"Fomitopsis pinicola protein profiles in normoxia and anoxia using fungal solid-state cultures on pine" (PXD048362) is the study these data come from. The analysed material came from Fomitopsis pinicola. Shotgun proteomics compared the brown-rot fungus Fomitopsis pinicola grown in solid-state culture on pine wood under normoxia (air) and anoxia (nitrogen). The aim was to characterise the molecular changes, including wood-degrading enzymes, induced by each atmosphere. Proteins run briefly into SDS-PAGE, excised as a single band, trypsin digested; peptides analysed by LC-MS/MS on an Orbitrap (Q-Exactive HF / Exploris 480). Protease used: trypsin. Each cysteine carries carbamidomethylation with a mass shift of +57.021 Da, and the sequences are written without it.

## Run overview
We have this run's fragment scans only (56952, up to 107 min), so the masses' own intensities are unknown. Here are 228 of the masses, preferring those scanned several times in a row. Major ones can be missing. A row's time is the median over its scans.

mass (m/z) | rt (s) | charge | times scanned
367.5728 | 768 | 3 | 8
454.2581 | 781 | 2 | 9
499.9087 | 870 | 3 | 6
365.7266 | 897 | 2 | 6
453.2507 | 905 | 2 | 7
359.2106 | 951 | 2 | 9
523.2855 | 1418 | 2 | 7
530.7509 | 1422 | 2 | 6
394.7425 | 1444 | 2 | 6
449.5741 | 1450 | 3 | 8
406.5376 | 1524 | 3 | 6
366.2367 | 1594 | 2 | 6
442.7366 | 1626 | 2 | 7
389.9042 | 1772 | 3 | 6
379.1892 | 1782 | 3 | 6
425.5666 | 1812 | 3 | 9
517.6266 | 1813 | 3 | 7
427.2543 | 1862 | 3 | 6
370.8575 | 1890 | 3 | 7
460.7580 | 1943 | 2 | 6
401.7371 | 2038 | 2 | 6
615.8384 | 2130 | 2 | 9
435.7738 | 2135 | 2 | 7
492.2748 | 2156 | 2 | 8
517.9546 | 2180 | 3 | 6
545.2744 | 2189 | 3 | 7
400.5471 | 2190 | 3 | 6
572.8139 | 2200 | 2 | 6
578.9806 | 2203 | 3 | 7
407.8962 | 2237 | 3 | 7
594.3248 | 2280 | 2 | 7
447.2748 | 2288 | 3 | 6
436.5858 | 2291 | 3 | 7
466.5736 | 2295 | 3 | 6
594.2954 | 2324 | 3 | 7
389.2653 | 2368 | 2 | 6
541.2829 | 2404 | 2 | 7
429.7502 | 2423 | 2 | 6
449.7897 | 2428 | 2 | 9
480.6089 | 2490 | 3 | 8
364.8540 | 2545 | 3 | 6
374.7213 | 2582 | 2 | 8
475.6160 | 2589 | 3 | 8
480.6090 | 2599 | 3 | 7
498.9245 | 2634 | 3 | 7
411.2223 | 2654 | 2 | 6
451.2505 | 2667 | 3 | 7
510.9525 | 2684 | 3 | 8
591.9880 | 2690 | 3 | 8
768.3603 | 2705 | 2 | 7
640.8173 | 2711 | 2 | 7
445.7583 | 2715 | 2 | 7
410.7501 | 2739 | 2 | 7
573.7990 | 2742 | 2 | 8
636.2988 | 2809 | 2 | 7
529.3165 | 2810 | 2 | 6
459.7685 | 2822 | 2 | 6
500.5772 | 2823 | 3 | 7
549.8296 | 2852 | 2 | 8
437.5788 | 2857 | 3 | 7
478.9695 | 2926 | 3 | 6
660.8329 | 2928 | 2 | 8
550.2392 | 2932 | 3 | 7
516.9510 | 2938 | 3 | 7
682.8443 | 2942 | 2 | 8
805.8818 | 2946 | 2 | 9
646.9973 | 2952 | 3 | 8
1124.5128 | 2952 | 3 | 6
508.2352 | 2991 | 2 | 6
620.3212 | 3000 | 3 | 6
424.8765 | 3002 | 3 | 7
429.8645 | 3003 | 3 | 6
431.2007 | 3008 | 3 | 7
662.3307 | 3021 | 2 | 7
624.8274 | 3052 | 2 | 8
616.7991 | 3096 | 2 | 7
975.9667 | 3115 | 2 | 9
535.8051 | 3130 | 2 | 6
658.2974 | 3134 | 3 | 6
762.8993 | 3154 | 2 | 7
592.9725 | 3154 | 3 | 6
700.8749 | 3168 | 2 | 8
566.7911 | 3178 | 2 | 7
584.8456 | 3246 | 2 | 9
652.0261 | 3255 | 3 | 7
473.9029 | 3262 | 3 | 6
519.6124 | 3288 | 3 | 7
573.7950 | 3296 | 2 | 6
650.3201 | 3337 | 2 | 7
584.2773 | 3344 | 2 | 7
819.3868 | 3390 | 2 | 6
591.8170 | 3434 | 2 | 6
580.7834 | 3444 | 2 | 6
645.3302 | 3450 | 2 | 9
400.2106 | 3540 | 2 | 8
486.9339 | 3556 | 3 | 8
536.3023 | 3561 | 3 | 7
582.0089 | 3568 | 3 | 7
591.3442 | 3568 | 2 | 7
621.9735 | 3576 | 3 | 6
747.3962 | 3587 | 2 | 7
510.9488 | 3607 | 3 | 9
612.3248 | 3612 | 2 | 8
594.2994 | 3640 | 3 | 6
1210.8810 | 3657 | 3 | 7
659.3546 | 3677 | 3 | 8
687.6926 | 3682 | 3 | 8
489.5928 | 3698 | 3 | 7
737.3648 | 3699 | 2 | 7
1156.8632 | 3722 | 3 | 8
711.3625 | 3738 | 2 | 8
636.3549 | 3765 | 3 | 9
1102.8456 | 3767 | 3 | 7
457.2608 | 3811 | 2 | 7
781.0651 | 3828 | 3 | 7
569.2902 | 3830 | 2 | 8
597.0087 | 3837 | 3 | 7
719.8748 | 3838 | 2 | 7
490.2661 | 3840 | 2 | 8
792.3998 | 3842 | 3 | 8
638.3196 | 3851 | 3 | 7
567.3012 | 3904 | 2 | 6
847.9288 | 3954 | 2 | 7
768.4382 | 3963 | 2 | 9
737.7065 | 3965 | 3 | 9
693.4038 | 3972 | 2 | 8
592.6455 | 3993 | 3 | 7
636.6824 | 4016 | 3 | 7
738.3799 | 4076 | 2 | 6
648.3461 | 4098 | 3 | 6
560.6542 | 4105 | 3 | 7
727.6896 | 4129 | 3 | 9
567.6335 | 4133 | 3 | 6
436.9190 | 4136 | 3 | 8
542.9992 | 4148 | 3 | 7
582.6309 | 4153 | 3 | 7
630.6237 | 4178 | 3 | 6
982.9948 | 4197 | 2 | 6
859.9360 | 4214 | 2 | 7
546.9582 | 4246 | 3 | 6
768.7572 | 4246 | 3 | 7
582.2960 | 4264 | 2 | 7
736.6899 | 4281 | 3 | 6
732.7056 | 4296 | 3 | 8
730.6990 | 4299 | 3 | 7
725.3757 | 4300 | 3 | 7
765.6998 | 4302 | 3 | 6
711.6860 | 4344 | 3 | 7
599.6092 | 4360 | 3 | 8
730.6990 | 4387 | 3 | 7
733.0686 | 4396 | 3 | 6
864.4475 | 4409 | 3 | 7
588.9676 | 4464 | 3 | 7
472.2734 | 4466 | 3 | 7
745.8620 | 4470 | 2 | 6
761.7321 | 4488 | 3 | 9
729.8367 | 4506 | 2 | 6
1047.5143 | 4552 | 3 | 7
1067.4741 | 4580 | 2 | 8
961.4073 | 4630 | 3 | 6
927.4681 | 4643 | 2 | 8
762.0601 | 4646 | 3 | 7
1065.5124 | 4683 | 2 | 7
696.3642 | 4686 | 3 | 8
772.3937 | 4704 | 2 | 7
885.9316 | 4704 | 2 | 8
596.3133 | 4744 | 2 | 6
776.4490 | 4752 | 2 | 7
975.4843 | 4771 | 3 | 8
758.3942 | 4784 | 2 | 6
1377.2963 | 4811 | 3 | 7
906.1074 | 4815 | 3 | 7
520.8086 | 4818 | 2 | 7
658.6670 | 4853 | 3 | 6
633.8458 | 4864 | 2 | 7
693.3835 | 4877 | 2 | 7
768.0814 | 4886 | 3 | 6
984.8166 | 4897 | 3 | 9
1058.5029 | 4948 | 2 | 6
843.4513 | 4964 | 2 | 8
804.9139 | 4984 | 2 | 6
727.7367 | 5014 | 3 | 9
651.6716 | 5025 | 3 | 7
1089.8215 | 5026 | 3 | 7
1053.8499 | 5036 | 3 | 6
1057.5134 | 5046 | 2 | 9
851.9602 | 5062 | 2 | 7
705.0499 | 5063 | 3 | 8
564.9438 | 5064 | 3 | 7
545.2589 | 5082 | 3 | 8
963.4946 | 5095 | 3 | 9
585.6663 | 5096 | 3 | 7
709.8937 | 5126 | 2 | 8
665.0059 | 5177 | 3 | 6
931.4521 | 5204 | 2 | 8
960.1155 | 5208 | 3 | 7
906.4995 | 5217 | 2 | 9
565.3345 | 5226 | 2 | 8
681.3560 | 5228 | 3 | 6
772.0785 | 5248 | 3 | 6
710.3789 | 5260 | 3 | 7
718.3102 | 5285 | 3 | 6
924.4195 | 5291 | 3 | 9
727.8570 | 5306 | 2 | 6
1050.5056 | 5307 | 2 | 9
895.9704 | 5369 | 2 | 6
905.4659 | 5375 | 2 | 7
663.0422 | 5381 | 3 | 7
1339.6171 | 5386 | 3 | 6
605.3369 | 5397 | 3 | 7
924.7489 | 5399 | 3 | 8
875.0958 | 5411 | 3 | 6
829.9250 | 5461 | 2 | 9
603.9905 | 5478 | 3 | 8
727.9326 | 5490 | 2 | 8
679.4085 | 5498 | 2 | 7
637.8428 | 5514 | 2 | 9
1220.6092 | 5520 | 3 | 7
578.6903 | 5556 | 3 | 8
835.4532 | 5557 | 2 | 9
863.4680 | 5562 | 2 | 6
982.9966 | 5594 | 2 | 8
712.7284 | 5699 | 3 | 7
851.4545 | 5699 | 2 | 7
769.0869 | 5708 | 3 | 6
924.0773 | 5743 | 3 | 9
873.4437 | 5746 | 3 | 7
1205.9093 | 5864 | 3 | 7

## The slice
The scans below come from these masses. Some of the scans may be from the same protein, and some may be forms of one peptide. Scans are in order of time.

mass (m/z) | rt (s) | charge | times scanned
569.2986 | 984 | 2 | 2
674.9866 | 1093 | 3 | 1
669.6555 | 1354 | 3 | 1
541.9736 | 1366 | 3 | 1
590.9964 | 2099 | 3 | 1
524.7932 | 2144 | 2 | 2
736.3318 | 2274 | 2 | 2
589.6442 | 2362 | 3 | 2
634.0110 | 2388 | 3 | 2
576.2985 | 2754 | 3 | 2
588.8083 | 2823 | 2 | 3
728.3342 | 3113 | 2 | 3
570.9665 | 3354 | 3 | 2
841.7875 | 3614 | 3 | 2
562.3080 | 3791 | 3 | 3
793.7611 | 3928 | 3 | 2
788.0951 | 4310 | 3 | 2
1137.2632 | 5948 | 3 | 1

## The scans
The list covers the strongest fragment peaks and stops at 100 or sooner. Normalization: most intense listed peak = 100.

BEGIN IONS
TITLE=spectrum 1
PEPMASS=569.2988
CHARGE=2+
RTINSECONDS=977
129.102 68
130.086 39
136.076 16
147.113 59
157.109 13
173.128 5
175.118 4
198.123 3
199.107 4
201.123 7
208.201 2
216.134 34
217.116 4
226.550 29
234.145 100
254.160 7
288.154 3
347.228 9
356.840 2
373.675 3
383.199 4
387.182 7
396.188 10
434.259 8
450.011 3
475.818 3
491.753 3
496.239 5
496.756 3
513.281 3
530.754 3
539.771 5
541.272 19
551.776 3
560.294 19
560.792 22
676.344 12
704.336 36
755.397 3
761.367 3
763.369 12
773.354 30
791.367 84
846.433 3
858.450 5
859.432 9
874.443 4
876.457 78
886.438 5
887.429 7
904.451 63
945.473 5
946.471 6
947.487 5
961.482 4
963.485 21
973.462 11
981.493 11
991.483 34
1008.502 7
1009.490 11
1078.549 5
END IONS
Fragment assignments: y2 = 234.145 | b7 = 791.367 | a8 = 876.457 | y1-H2O = 129.102 | b8 = 904.451 | y1 = 147.113 | y1-NH3 = 130.086 | b6 = 704.336 | b9 = 991.483 | y2-H2O = 216.134 | b7-H2O = 773.354 | precursor-H2O++ iso1 = 560.792 | y9-H2O = 963.485 | b5 = 541.272 | precursor-H2O++ = 560.294 | Y immonium = 136.076 | a6 = 676.344 | a7 = 763.369 | y9 = 981.493 | b7++ = 396.188 | y3 = 347.228 | y4 = 434.259 | b7-H2O++ = 387.182 | internal SL = 201.123 | b8-NH3 = 887.429 | b2 = 254.160 | internal SL-CO = 173.128 | b8-H2O = 886.438 | b3 = 383.199 | y2-NH3 = 217.116 | internal SLS = 288.154 | y7 = 755.397 | a5 = 513.281
Interpretation: RPESAYSLSK - 0.99

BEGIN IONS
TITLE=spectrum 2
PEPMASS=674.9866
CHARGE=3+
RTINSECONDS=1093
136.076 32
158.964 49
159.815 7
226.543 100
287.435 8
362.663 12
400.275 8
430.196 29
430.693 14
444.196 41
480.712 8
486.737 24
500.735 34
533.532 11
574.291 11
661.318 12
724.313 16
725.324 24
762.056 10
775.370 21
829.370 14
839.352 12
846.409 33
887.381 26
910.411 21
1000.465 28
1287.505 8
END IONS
Fragment assignments: b7++ = 444.196 | b8++ = 500.735 | y8-CH4SO = 846.409 | Y immonium = 136.076 | b8 = 1000.465 | b7 = 887.381 | y6 = 725.324 | y7-CH4SO = 775.370 | y8 = 910.411 | b6 = 724.313 | b6++ = 362.663 | y5-CH4SO = 574.291
Interpretation: YTGHHQYLIANSNTTM(ox)R - 0.90

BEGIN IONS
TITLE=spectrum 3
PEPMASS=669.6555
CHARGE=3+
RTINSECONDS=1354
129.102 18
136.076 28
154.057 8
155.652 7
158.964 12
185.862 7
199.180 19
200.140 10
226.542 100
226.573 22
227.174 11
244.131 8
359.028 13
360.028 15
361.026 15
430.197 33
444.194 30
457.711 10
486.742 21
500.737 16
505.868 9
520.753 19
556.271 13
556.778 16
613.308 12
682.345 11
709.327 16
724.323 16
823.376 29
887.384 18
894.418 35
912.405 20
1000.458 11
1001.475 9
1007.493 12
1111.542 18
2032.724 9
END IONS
Against scan 2, this peptide measures about 15.99 Da lighter. The peaks in common include that scan's b6, b7, b7++, b8 and b8++. Shifted by that mass: that scan's y6 to 709.327, y8 to 894.418.
Fragment assignments: y8 = 894.418 | b7++ = 444.194 | y7 = 823.376 | Y immonium = 136.076 | b7 = 887.384 | b8++ = 500.737 | b6 = 724.323 | y6 = 709.327 | y9 = 1007.493 | b8 = 1000.458
Interpretation: YTGHHQYLIANSNTTMR - 0.90

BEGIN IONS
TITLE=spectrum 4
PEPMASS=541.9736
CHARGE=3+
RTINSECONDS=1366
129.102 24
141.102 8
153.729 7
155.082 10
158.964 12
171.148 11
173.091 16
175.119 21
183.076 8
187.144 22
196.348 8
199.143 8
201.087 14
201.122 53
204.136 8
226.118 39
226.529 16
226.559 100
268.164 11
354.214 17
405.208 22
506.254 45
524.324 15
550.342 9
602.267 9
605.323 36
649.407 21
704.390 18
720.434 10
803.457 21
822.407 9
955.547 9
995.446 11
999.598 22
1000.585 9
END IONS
Fragment assignments: y6 = 506.254 | y7 = 605.323 | y1-H2O = 129.102 | y5 = 405.208 | y9 = 803.457 | y8 = 704.390 | internal PQK = 354.214 | a2 = 173.091 | b2 = 201.087 | b2-H2O = 183.076 | y2 = 204.136
Interpretation: EAAPQKPVVVVTGGSGK - 0.99

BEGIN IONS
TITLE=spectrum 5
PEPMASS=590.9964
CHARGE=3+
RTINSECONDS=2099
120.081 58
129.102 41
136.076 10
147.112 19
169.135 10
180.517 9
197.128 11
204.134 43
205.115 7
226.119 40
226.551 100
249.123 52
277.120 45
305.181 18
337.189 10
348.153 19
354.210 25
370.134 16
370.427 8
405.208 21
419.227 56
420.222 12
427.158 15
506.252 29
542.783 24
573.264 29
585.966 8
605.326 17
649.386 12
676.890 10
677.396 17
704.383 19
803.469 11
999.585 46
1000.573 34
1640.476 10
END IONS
Against scan 4, the neutral mass is about 147.07 Da heavier. Shared peaks include that scan's y2, y5, y6, y7, y8 and y9. Shifted by that mass: scan 4's b2 to 348.153 (b3 here).
Fragment assignments: F immonium = 120.081 | a2 = 249.123 | y11 = 999.585 | b2 = 277.120 | y2 = 204.134 | y1-H2O = 129.102 | internal PQ = 226.119 | y6 = 506.252 | internal PQK = 354.210 | y5 = 405.208 | y8 = 704.383 | y1 = 147.112 | b3 = 348.153 | y7 = 605.326 | internal PV = 197.128 | y9 = 803.469 | y14++ = 676.890 | internal PV-CO = 169.135
Interpretation: FEAAPQKPVVVVTGGSGK - 0.99

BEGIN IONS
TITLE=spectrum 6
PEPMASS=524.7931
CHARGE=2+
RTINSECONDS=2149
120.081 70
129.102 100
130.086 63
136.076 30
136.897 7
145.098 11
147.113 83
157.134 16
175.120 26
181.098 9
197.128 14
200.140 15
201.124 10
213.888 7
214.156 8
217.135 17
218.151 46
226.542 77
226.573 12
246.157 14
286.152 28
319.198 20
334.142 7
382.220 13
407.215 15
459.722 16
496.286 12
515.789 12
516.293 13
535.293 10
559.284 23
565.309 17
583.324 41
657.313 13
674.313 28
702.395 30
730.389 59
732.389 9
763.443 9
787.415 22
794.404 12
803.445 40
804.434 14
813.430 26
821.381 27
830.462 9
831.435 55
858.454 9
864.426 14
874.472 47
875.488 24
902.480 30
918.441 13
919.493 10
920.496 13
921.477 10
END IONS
Fragment assignments: y1-H2O = 129.102 | y1 = 147.113 | F immonium = 120.081 | y1-NH3 = 130.086 | b6 = 730.389 | b7 = 831.435 | y2 = 218.151 | b5 = 583.324 | a7 = 803.445 | b8 = 902.480 | a6 = 702.395 | b2 = 286.152 | b7-H2O = 813.430 | y3 = 319.198 | b5-H2O = 565.309 | b7-H2O++ = 407.215 | y2-H2O = 200.140 | precursor-H2O++ iso1 = 516.293 | y7++ = 382.220 | b4 = 496.286 | precursor-H2O++ = 515.789 | y5-H2O = 535.293 | y2-NH3 = 201.124 | y7 = 763.443
Interpretation: (ac)-SRPLSFTAK - 0.85; (ac)-SRPISFTAK - 0.15
Mass alone cannot separate the I and L versions.

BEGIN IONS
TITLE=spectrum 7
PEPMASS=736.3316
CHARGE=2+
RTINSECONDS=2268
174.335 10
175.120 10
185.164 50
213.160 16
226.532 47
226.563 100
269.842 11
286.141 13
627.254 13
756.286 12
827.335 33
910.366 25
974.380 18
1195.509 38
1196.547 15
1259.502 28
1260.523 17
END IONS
Fragment assignments: a2 = 185.164 | y10-CH4SO = 1195.509 | y6 = 827.335 | y10 = 1259.502 | y7-CH4SO = 910.366 | y7 = 974.380 | b2 = 213.160 | internal VGE = 286.141 | y4 = 627.254 | y5 = 756.286 | y1 = 175.120
Interpretation: LVGEVM(ox)AEEYCR - 0.99

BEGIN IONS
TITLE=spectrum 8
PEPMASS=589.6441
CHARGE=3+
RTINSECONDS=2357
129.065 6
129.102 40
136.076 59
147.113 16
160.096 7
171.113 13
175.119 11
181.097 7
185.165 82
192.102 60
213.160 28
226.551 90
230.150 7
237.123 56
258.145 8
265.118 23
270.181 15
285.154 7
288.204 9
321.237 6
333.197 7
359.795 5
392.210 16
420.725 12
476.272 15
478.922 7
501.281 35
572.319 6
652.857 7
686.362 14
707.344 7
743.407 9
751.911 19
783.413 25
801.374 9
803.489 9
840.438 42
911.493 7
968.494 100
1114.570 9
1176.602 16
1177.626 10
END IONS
Fragment assignments: Y immonium = 136.076 | a2 = 237.123 | y1-H2O = 129.102 | b2 = 265.118 | y14++ = 751.911 | y1 = 147.113 | y4 = 476.272 | y7 = 803.489 | y2-H2O = 258.145 | y12++ = 652.857
Interpretation: YTPTKGSNDTLLSIEK - 0.90

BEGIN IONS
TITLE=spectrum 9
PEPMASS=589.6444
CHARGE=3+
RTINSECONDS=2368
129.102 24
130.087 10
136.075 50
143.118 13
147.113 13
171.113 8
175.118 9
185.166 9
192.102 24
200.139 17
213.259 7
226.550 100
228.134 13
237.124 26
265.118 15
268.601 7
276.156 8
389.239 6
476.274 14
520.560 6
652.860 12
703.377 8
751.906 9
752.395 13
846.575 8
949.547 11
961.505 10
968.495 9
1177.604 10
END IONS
Same precursor as scan 8 and at about the same time. The peaks in common include scan 8's b2, y1, y4, y12++ and y14++.
Fragment assignments: Y immonium = 136.075 | a2 = 237.124 | y1-H2O = 129.102 | b2 = 265.118 | y4 = 476.274 | y1 = 147.113 | y12++ = 652.860 | y1-NH3 = 130.087 | y14++ = 751.906 | y13++ = 703.377 | y2 = 276.156 | y3 = 389.239
Interpretation: YTPTKGSNDTLLSIEK - 0.90

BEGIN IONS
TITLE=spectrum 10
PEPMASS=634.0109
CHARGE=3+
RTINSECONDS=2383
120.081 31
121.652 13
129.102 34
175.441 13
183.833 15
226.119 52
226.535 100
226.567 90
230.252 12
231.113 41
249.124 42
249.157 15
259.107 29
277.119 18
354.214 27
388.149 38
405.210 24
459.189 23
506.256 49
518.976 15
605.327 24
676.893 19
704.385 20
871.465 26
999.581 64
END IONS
Compared with scan 5, this peptide measures about 129.04 Da heavier. Shared peaks include that scan's y5, y6, y7, y8, y11 and y14++.
Fragment assignments: y11 = 999.581 | internal PQ = 226.119 | y6 = 506.256 | a2 = 249.124 | b3-H2O = 388.149 | y1-H2O = 129.102 | F immonium = 120.081 | b2-H2O = 259.107 | internal PQK = 354.214 | y7 = 605.327 | y5 = 405.210 | b4-H2O = 459.189 | y8 = 704.385 | y14++ = 676.893 | b2 = 277.119
Interpretation: EFEAAPQKPVVVVTGGSGK - 0.90

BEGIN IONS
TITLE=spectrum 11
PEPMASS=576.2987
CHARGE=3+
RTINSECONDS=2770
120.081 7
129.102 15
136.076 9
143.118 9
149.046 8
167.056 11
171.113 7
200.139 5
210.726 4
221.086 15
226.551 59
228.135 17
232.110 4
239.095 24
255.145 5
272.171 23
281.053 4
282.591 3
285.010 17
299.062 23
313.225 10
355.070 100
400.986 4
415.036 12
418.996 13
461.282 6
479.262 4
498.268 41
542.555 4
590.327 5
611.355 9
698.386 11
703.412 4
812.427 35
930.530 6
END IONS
Fragment assignments: b2 = 228.135 | y1-H2O = 129.102 | Y immonium = 136.076 | y4 = 461.282 | y8 = 930.530 | a2 = 200.139 | y5 = 590.327 | y6 = 703.412
Interpretation: LNAM(ox)STYNILEASRK - 0.90
Probably mixed in: LGGINSIPEPR (2+, m/z 576.82): b2 = 171.113 | y2 = 272.171 | y4 = 498.268 | y5 = 611.355 | y6 = 698.386 | y7 = 812.427

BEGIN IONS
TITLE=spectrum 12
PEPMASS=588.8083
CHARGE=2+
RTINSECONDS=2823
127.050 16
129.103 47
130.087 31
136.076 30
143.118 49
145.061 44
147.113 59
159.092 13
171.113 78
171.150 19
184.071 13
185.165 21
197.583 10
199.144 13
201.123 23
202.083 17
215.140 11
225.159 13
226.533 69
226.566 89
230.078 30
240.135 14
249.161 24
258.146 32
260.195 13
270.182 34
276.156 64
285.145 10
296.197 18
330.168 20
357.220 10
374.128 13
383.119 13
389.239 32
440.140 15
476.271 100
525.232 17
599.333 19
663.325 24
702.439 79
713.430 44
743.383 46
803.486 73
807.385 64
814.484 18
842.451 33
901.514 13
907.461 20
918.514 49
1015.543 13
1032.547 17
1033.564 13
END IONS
Against scan 8, the neutral mass is about 590.31 Da lighter. The peaks in common include scan 8's y1, y4 and y7.
Fragment assignments: y4 = 476.271 | y6 = 702.439 | y7 = 803.486 | y2 = 276.156 | y1 = 147.113 | y8 = 918.514 | y1-H2O = 129.103 | b2 = 145.061 | y3 = 389.239 | y2-H2O = 258.146 | y1-NH3 = 130.087 | internal DTL = 330.168 | y9 = 1032.547 | b2-H2O = 127.050 | b4 = 374.128
Interpretation: GSNDTLLSIEK - 0.99

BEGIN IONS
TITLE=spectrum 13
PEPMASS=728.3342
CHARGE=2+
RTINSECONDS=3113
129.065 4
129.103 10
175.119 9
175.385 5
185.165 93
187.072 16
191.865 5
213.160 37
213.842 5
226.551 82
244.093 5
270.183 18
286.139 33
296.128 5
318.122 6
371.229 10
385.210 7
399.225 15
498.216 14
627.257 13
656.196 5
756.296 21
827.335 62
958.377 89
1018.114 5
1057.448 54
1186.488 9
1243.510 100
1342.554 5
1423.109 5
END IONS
Compared with scan 7, this peptide measures about 15.99 Da lighter. Shared peaks include that scan's b2, y1, y4, y5 and y6. Moved by the same mass: that scan's y7 to 958.377, y10 to 1243.510.
Fragment assignments: y10 = 1243.510 | a2 = 185.165 | y7 = 958.377 | y6 = 827.335 | y8 = 1057.448 | b2 = 213.160 | internal VGE = 286.139 | y5 = 756.296 | b3 = 270.183 | internal GE = 187.072 | b4 = 399.225 | y3 = 498.216 | y4 = 627.257 | a4 = 371.229 | y9 = 1186.488 | y1 = 175.119 | internal VGEV = 385.210 | y2-NH3 = 318.122
Interpretation: LVGEVMAEEYCR - 0.99

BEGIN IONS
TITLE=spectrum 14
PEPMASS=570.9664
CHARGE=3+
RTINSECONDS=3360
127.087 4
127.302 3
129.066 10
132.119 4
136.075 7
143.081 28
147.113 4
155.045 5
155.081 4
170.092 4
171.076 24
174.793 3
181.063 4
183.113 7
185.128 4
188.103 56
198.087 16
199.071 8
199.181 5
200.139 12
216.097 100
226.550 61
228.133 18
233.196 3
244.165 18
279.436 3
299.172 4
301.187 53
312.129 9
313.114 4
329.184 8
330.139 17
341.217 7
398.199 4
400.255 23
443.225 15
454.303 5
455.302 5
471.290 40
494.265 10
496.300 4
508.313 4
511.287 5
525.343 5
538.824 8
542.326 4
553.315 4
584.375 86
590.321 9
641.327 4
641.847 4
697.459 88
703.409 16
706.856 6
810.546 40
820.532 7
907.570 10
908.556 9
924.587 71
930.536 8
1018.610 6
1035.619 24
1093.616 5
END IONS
Relative to scan 11, the neutral mass is about 16.00 Da lighter. Recurring here: that scan's b2, y5, y6 and y8.
Fragment assignments: b2 = 228.133 | y6 = 703.409 | a2 = 200.139 | y5 = 590.321 | y8 = 930.536 | Y immonium = 136.075 | y12++ = 706.856 | y9 = 1093.616 | y1 = 147.113 | b3 = 299.172
Interpretation: LNAMSTYNILEASRK - 0.90

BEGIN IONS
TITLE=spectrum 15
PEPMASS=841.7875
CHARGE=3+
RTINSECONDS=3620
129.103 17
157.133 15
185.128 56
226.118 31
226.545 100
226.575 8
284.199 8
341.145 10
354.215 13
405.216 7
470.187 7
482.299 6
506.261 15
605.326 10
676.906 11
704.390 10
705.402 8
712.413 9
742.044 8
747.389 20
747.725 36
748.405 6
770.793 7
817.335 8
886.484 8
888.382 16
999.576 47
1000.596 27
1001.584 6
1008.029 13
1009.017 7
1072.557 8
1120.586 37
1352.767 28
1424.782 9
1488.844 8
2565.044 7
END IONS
Against scan 10, this peptide measures about 623.33 Da heavier. Shared peaks include scan 10's y5, y6, y7, y8, y11 and y14++.
Fragment assignments: b2 = 185.128 | y11 = 999.576 | y22++ = 1120.586 | y22+++ iso1 = 747.725 | internal PQ = 226.118 | y14 = 1352.767 | y22+++ = 747.389 | y1-H2O = 129.103 | y6 = 506.261 | a2 = 157.133 | internal PQK = 354.215 | y20++ = 1008.029 | y14++ = 676.906 | internal PQD = 341.145 | y8 = 704.390 | y7 = 605.326 | y15++ = 712.413 | b3 = 284.199 | internal PQDE = 470.187 | y5 = 405.216
Interpretation: LAVPQDEFEAAPQKPVVVVTGGSGK - 0.90

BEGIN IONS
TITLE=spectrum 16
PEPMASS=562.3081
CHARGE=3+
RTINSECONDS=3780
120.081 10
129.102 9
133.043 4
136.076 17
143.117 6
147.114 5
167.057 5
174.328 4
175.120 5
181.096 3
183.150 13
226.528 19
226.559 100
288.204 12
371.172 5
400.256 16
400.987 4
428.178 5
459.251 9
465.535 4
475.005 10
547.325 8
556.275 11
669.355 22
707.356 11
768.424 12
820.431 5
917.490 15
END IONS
Fragment assignments: b6 = 669.355 | y4 = 400.256 | y8 = 917.490 | b7 = 768.424 | b5 = 556.275 | y6 = 707.356 | F immonium = 120.081 | y1-H2O = 129.102 | y8++ = 459.251 | y5 = 547.325 | y1 = 147.114 | internal PLC = 371.172 | internal PNSE = 428.178 | y7 = 820.431 | C(cam) immonium = 133.043
Interpretation: KPNSEIVPLCFPGVK - 0.99

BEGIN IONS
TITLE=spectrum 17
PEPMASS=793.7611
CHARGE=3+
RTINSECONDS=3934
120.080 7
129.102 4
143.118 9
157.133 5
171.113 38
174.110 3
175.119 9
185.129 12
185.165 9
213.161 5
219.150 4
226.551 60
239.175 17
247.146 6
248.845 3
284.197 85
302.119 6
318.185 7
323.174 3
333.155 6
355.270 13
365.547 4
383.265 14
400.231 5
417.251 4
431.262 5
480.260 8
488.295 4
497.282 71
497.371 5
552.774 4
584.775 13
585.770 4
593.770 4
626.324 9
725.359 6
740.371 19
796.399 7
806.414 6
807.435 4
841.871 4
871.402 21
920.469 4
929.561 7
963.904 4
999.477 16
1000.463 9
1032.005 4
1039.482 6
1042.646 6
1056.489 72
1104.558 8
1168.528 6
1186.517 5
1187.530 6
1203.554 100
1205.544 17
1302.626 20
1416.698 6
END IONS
Fragment assignments: y11++ = 584.775 | y1 = 175.119 | b10 = 929.561 | y7 = 796.399 | F immonium = 120.080 | y6 = 725.359 | b11 = 1042.646 | y11-CH4SO++ = 552.774
Interpretation: APVAVVHLAALPAPGM(ox)AASSTQFR as its M+1 isotope - 0.55; anything else - 0.45

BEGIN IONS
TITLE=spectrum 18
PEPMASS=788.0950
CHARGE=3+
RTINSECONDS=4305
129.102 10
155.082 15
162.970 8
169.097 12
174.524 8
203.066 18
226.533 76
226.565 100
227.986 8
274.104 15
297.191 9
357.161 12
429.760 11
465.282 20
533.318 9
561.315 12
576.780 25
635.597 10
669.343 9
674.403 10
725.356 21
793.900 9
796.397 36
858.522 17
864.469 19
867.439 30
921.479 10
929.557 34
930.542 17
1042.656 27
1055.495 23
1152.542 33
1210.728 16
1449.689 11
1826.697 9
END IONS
Fragment assignments: y7 = 796.397 | b10 = 929.557 | y11 = 1152.542 | y8 = 867.439 | b11 = 1042.656 | y11++ = 576.780 | y10 = 1055.495 | y6 = 725.356 | b10++ = 465.282 | b9 = 858.522 | b13 = 1210.728 | internal PG = 155.082 | b2 = 169.097 | internal APGM = 357.161 | b9++ = 429.760 | b7 = 674.403
Interpretation: APVAVVHLAALPAPGMAASSTQFR - 0.90

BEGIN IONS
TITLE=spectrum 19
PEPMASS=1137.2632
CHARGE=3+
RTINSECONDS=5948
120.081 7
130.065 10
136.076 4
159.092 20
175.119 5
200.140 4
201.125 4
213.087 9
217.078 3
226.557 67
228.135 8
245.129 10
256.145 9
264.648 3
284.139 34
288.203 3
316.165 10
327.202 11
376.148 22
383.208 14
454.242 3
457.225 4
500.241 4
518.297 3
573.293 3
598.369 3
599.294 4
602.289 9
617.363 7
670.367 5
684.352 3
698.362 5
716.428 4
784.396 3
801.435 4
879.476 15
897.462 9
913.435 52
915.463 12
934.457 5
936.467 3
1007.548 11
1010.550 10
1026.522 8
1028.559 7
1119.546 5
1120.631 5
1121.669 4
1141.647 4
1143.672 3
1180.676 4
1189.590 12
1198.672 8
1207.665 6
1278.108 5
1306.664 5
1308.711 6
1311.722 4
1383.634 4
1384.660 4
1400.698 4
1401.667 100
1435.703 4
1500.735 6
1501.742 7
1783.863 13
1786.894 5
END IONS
Fragment assignments: y12 = 1401.667 | y8 = 913.435 | internal PW = 284.139 | internal PDY = 376.148 | W immonium = 159.092 | internal PWV = 383.208 | y15 = 1783.863 | y10 = 1189.590 | b3 = 327.202 | internal PFA = 316.165 | b10-H2O = 1010.550 | internal PF = 245.129 | b9-H2O = 897.462 | internal PW-CO = 256.145 | internal PD = 213.087 | y5 = 602.289 | b12 = 1198.672 | y9 = 1026.522 | b2 = 228.135 | F immonium = 120.081 | b10 = 1028.559 | y13 iso1 = 1501.742 | y13 = 1500.735 | y1 = 175.119 | internal PFAPWV = 698.362 | y8++ = 457.225 | b11 = 1141.647 | Y immonium = 136.076 | a2 = 200.140 | internal PFAPW = 599.294 | internal APWV = 454.242
Interpretation: NLVLASSETLLGLPFAPWVPDYIPVDENSPR - 0.90

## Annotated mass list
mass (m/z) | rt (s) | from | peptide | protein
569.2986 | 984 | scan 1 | RPESAYSLSK | NAD-binding protein (S8F9A1)
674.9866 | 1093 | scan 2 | YTGHHQYLIANSNTTM(ox)R | NAD-binding protein (S8F9A1)
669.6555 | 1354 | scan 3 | YTGHHQYLIANSNTTMR | NAD-binding protein (S8F9A1)
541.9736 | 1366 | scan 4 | EAAPQKPVVVVTGGSGK | NAD-binding protein (S8F9A1)
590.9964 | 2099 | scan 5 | FEAAPQKPVVVVTGGSGK | NAD-binding protein (S8F9A1)
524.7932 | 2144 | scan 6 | (ac)-SRPLSFTAK | NAD-binding protein (S8F9A1)
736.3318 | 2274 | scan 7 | LVGEVM(ox)AEEYCR | NAD-binding protein (S8F9A1)
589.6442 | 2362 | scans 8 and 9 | YTPTKGSNDTLLSIEK | NAD-binding protein (S8F9A1)
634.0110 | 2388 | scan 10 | EFEAAPQKPVVVVTGGSGK | NAD-binding protein (S8F9A1)
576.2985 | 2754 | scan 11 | LNAM(ox)STYNILEASRK | NAD-binding protein (S8F9A1)
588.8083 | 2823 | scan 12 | GSNDTLLSIEK | NAD-binding protein (S8F9A1)
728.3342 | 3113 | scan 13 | LVGEVMAEEYCR | NAD-binding protein (S8F9A1)
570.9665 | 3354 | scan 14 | LNAMSTYNILEASRK | NAD-binding protein (S8F9A1)
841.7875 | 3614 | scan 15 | LAVPQDEFEAAPQKPVVVVTGGSGK | NAD-binding protein (S8F9A1)
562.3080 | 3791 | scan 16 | KPNSEIVPLCFPGVK | NAD-binding protein (S8F9A1)
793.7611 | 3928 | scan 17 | APVAVVHLAALPAPGM(ox)AASSTQFR as its M+1 isotope (uncertain) | NAD-binding protein (S8F9A1), if the peptide is right
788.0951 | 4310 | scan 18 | APVAVVHLAALPAPGMAASSTQFR | NAD-binding protein (S8F9A1)
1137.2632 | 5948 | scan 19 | NLVLASSETLLGLPFAPWVPDYIPVDENSPR | NAD-binding protein (S8F9A1)

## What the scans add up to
- Scans 1, 2, 3, 4, 5, 6, 7, 8, 9, 10, 11, 12, 13, 14, 15, 16, 18 and 19: 14 peptides of NAD-binding protein (FOMPIDRAFT_50484, S8F9A1, Fomitopsis schrenkii). These scans cover residues 2-10, 13-37, 95-133, 138-190 and 249-296 of its 310 residues. Scan 17 may belong here too.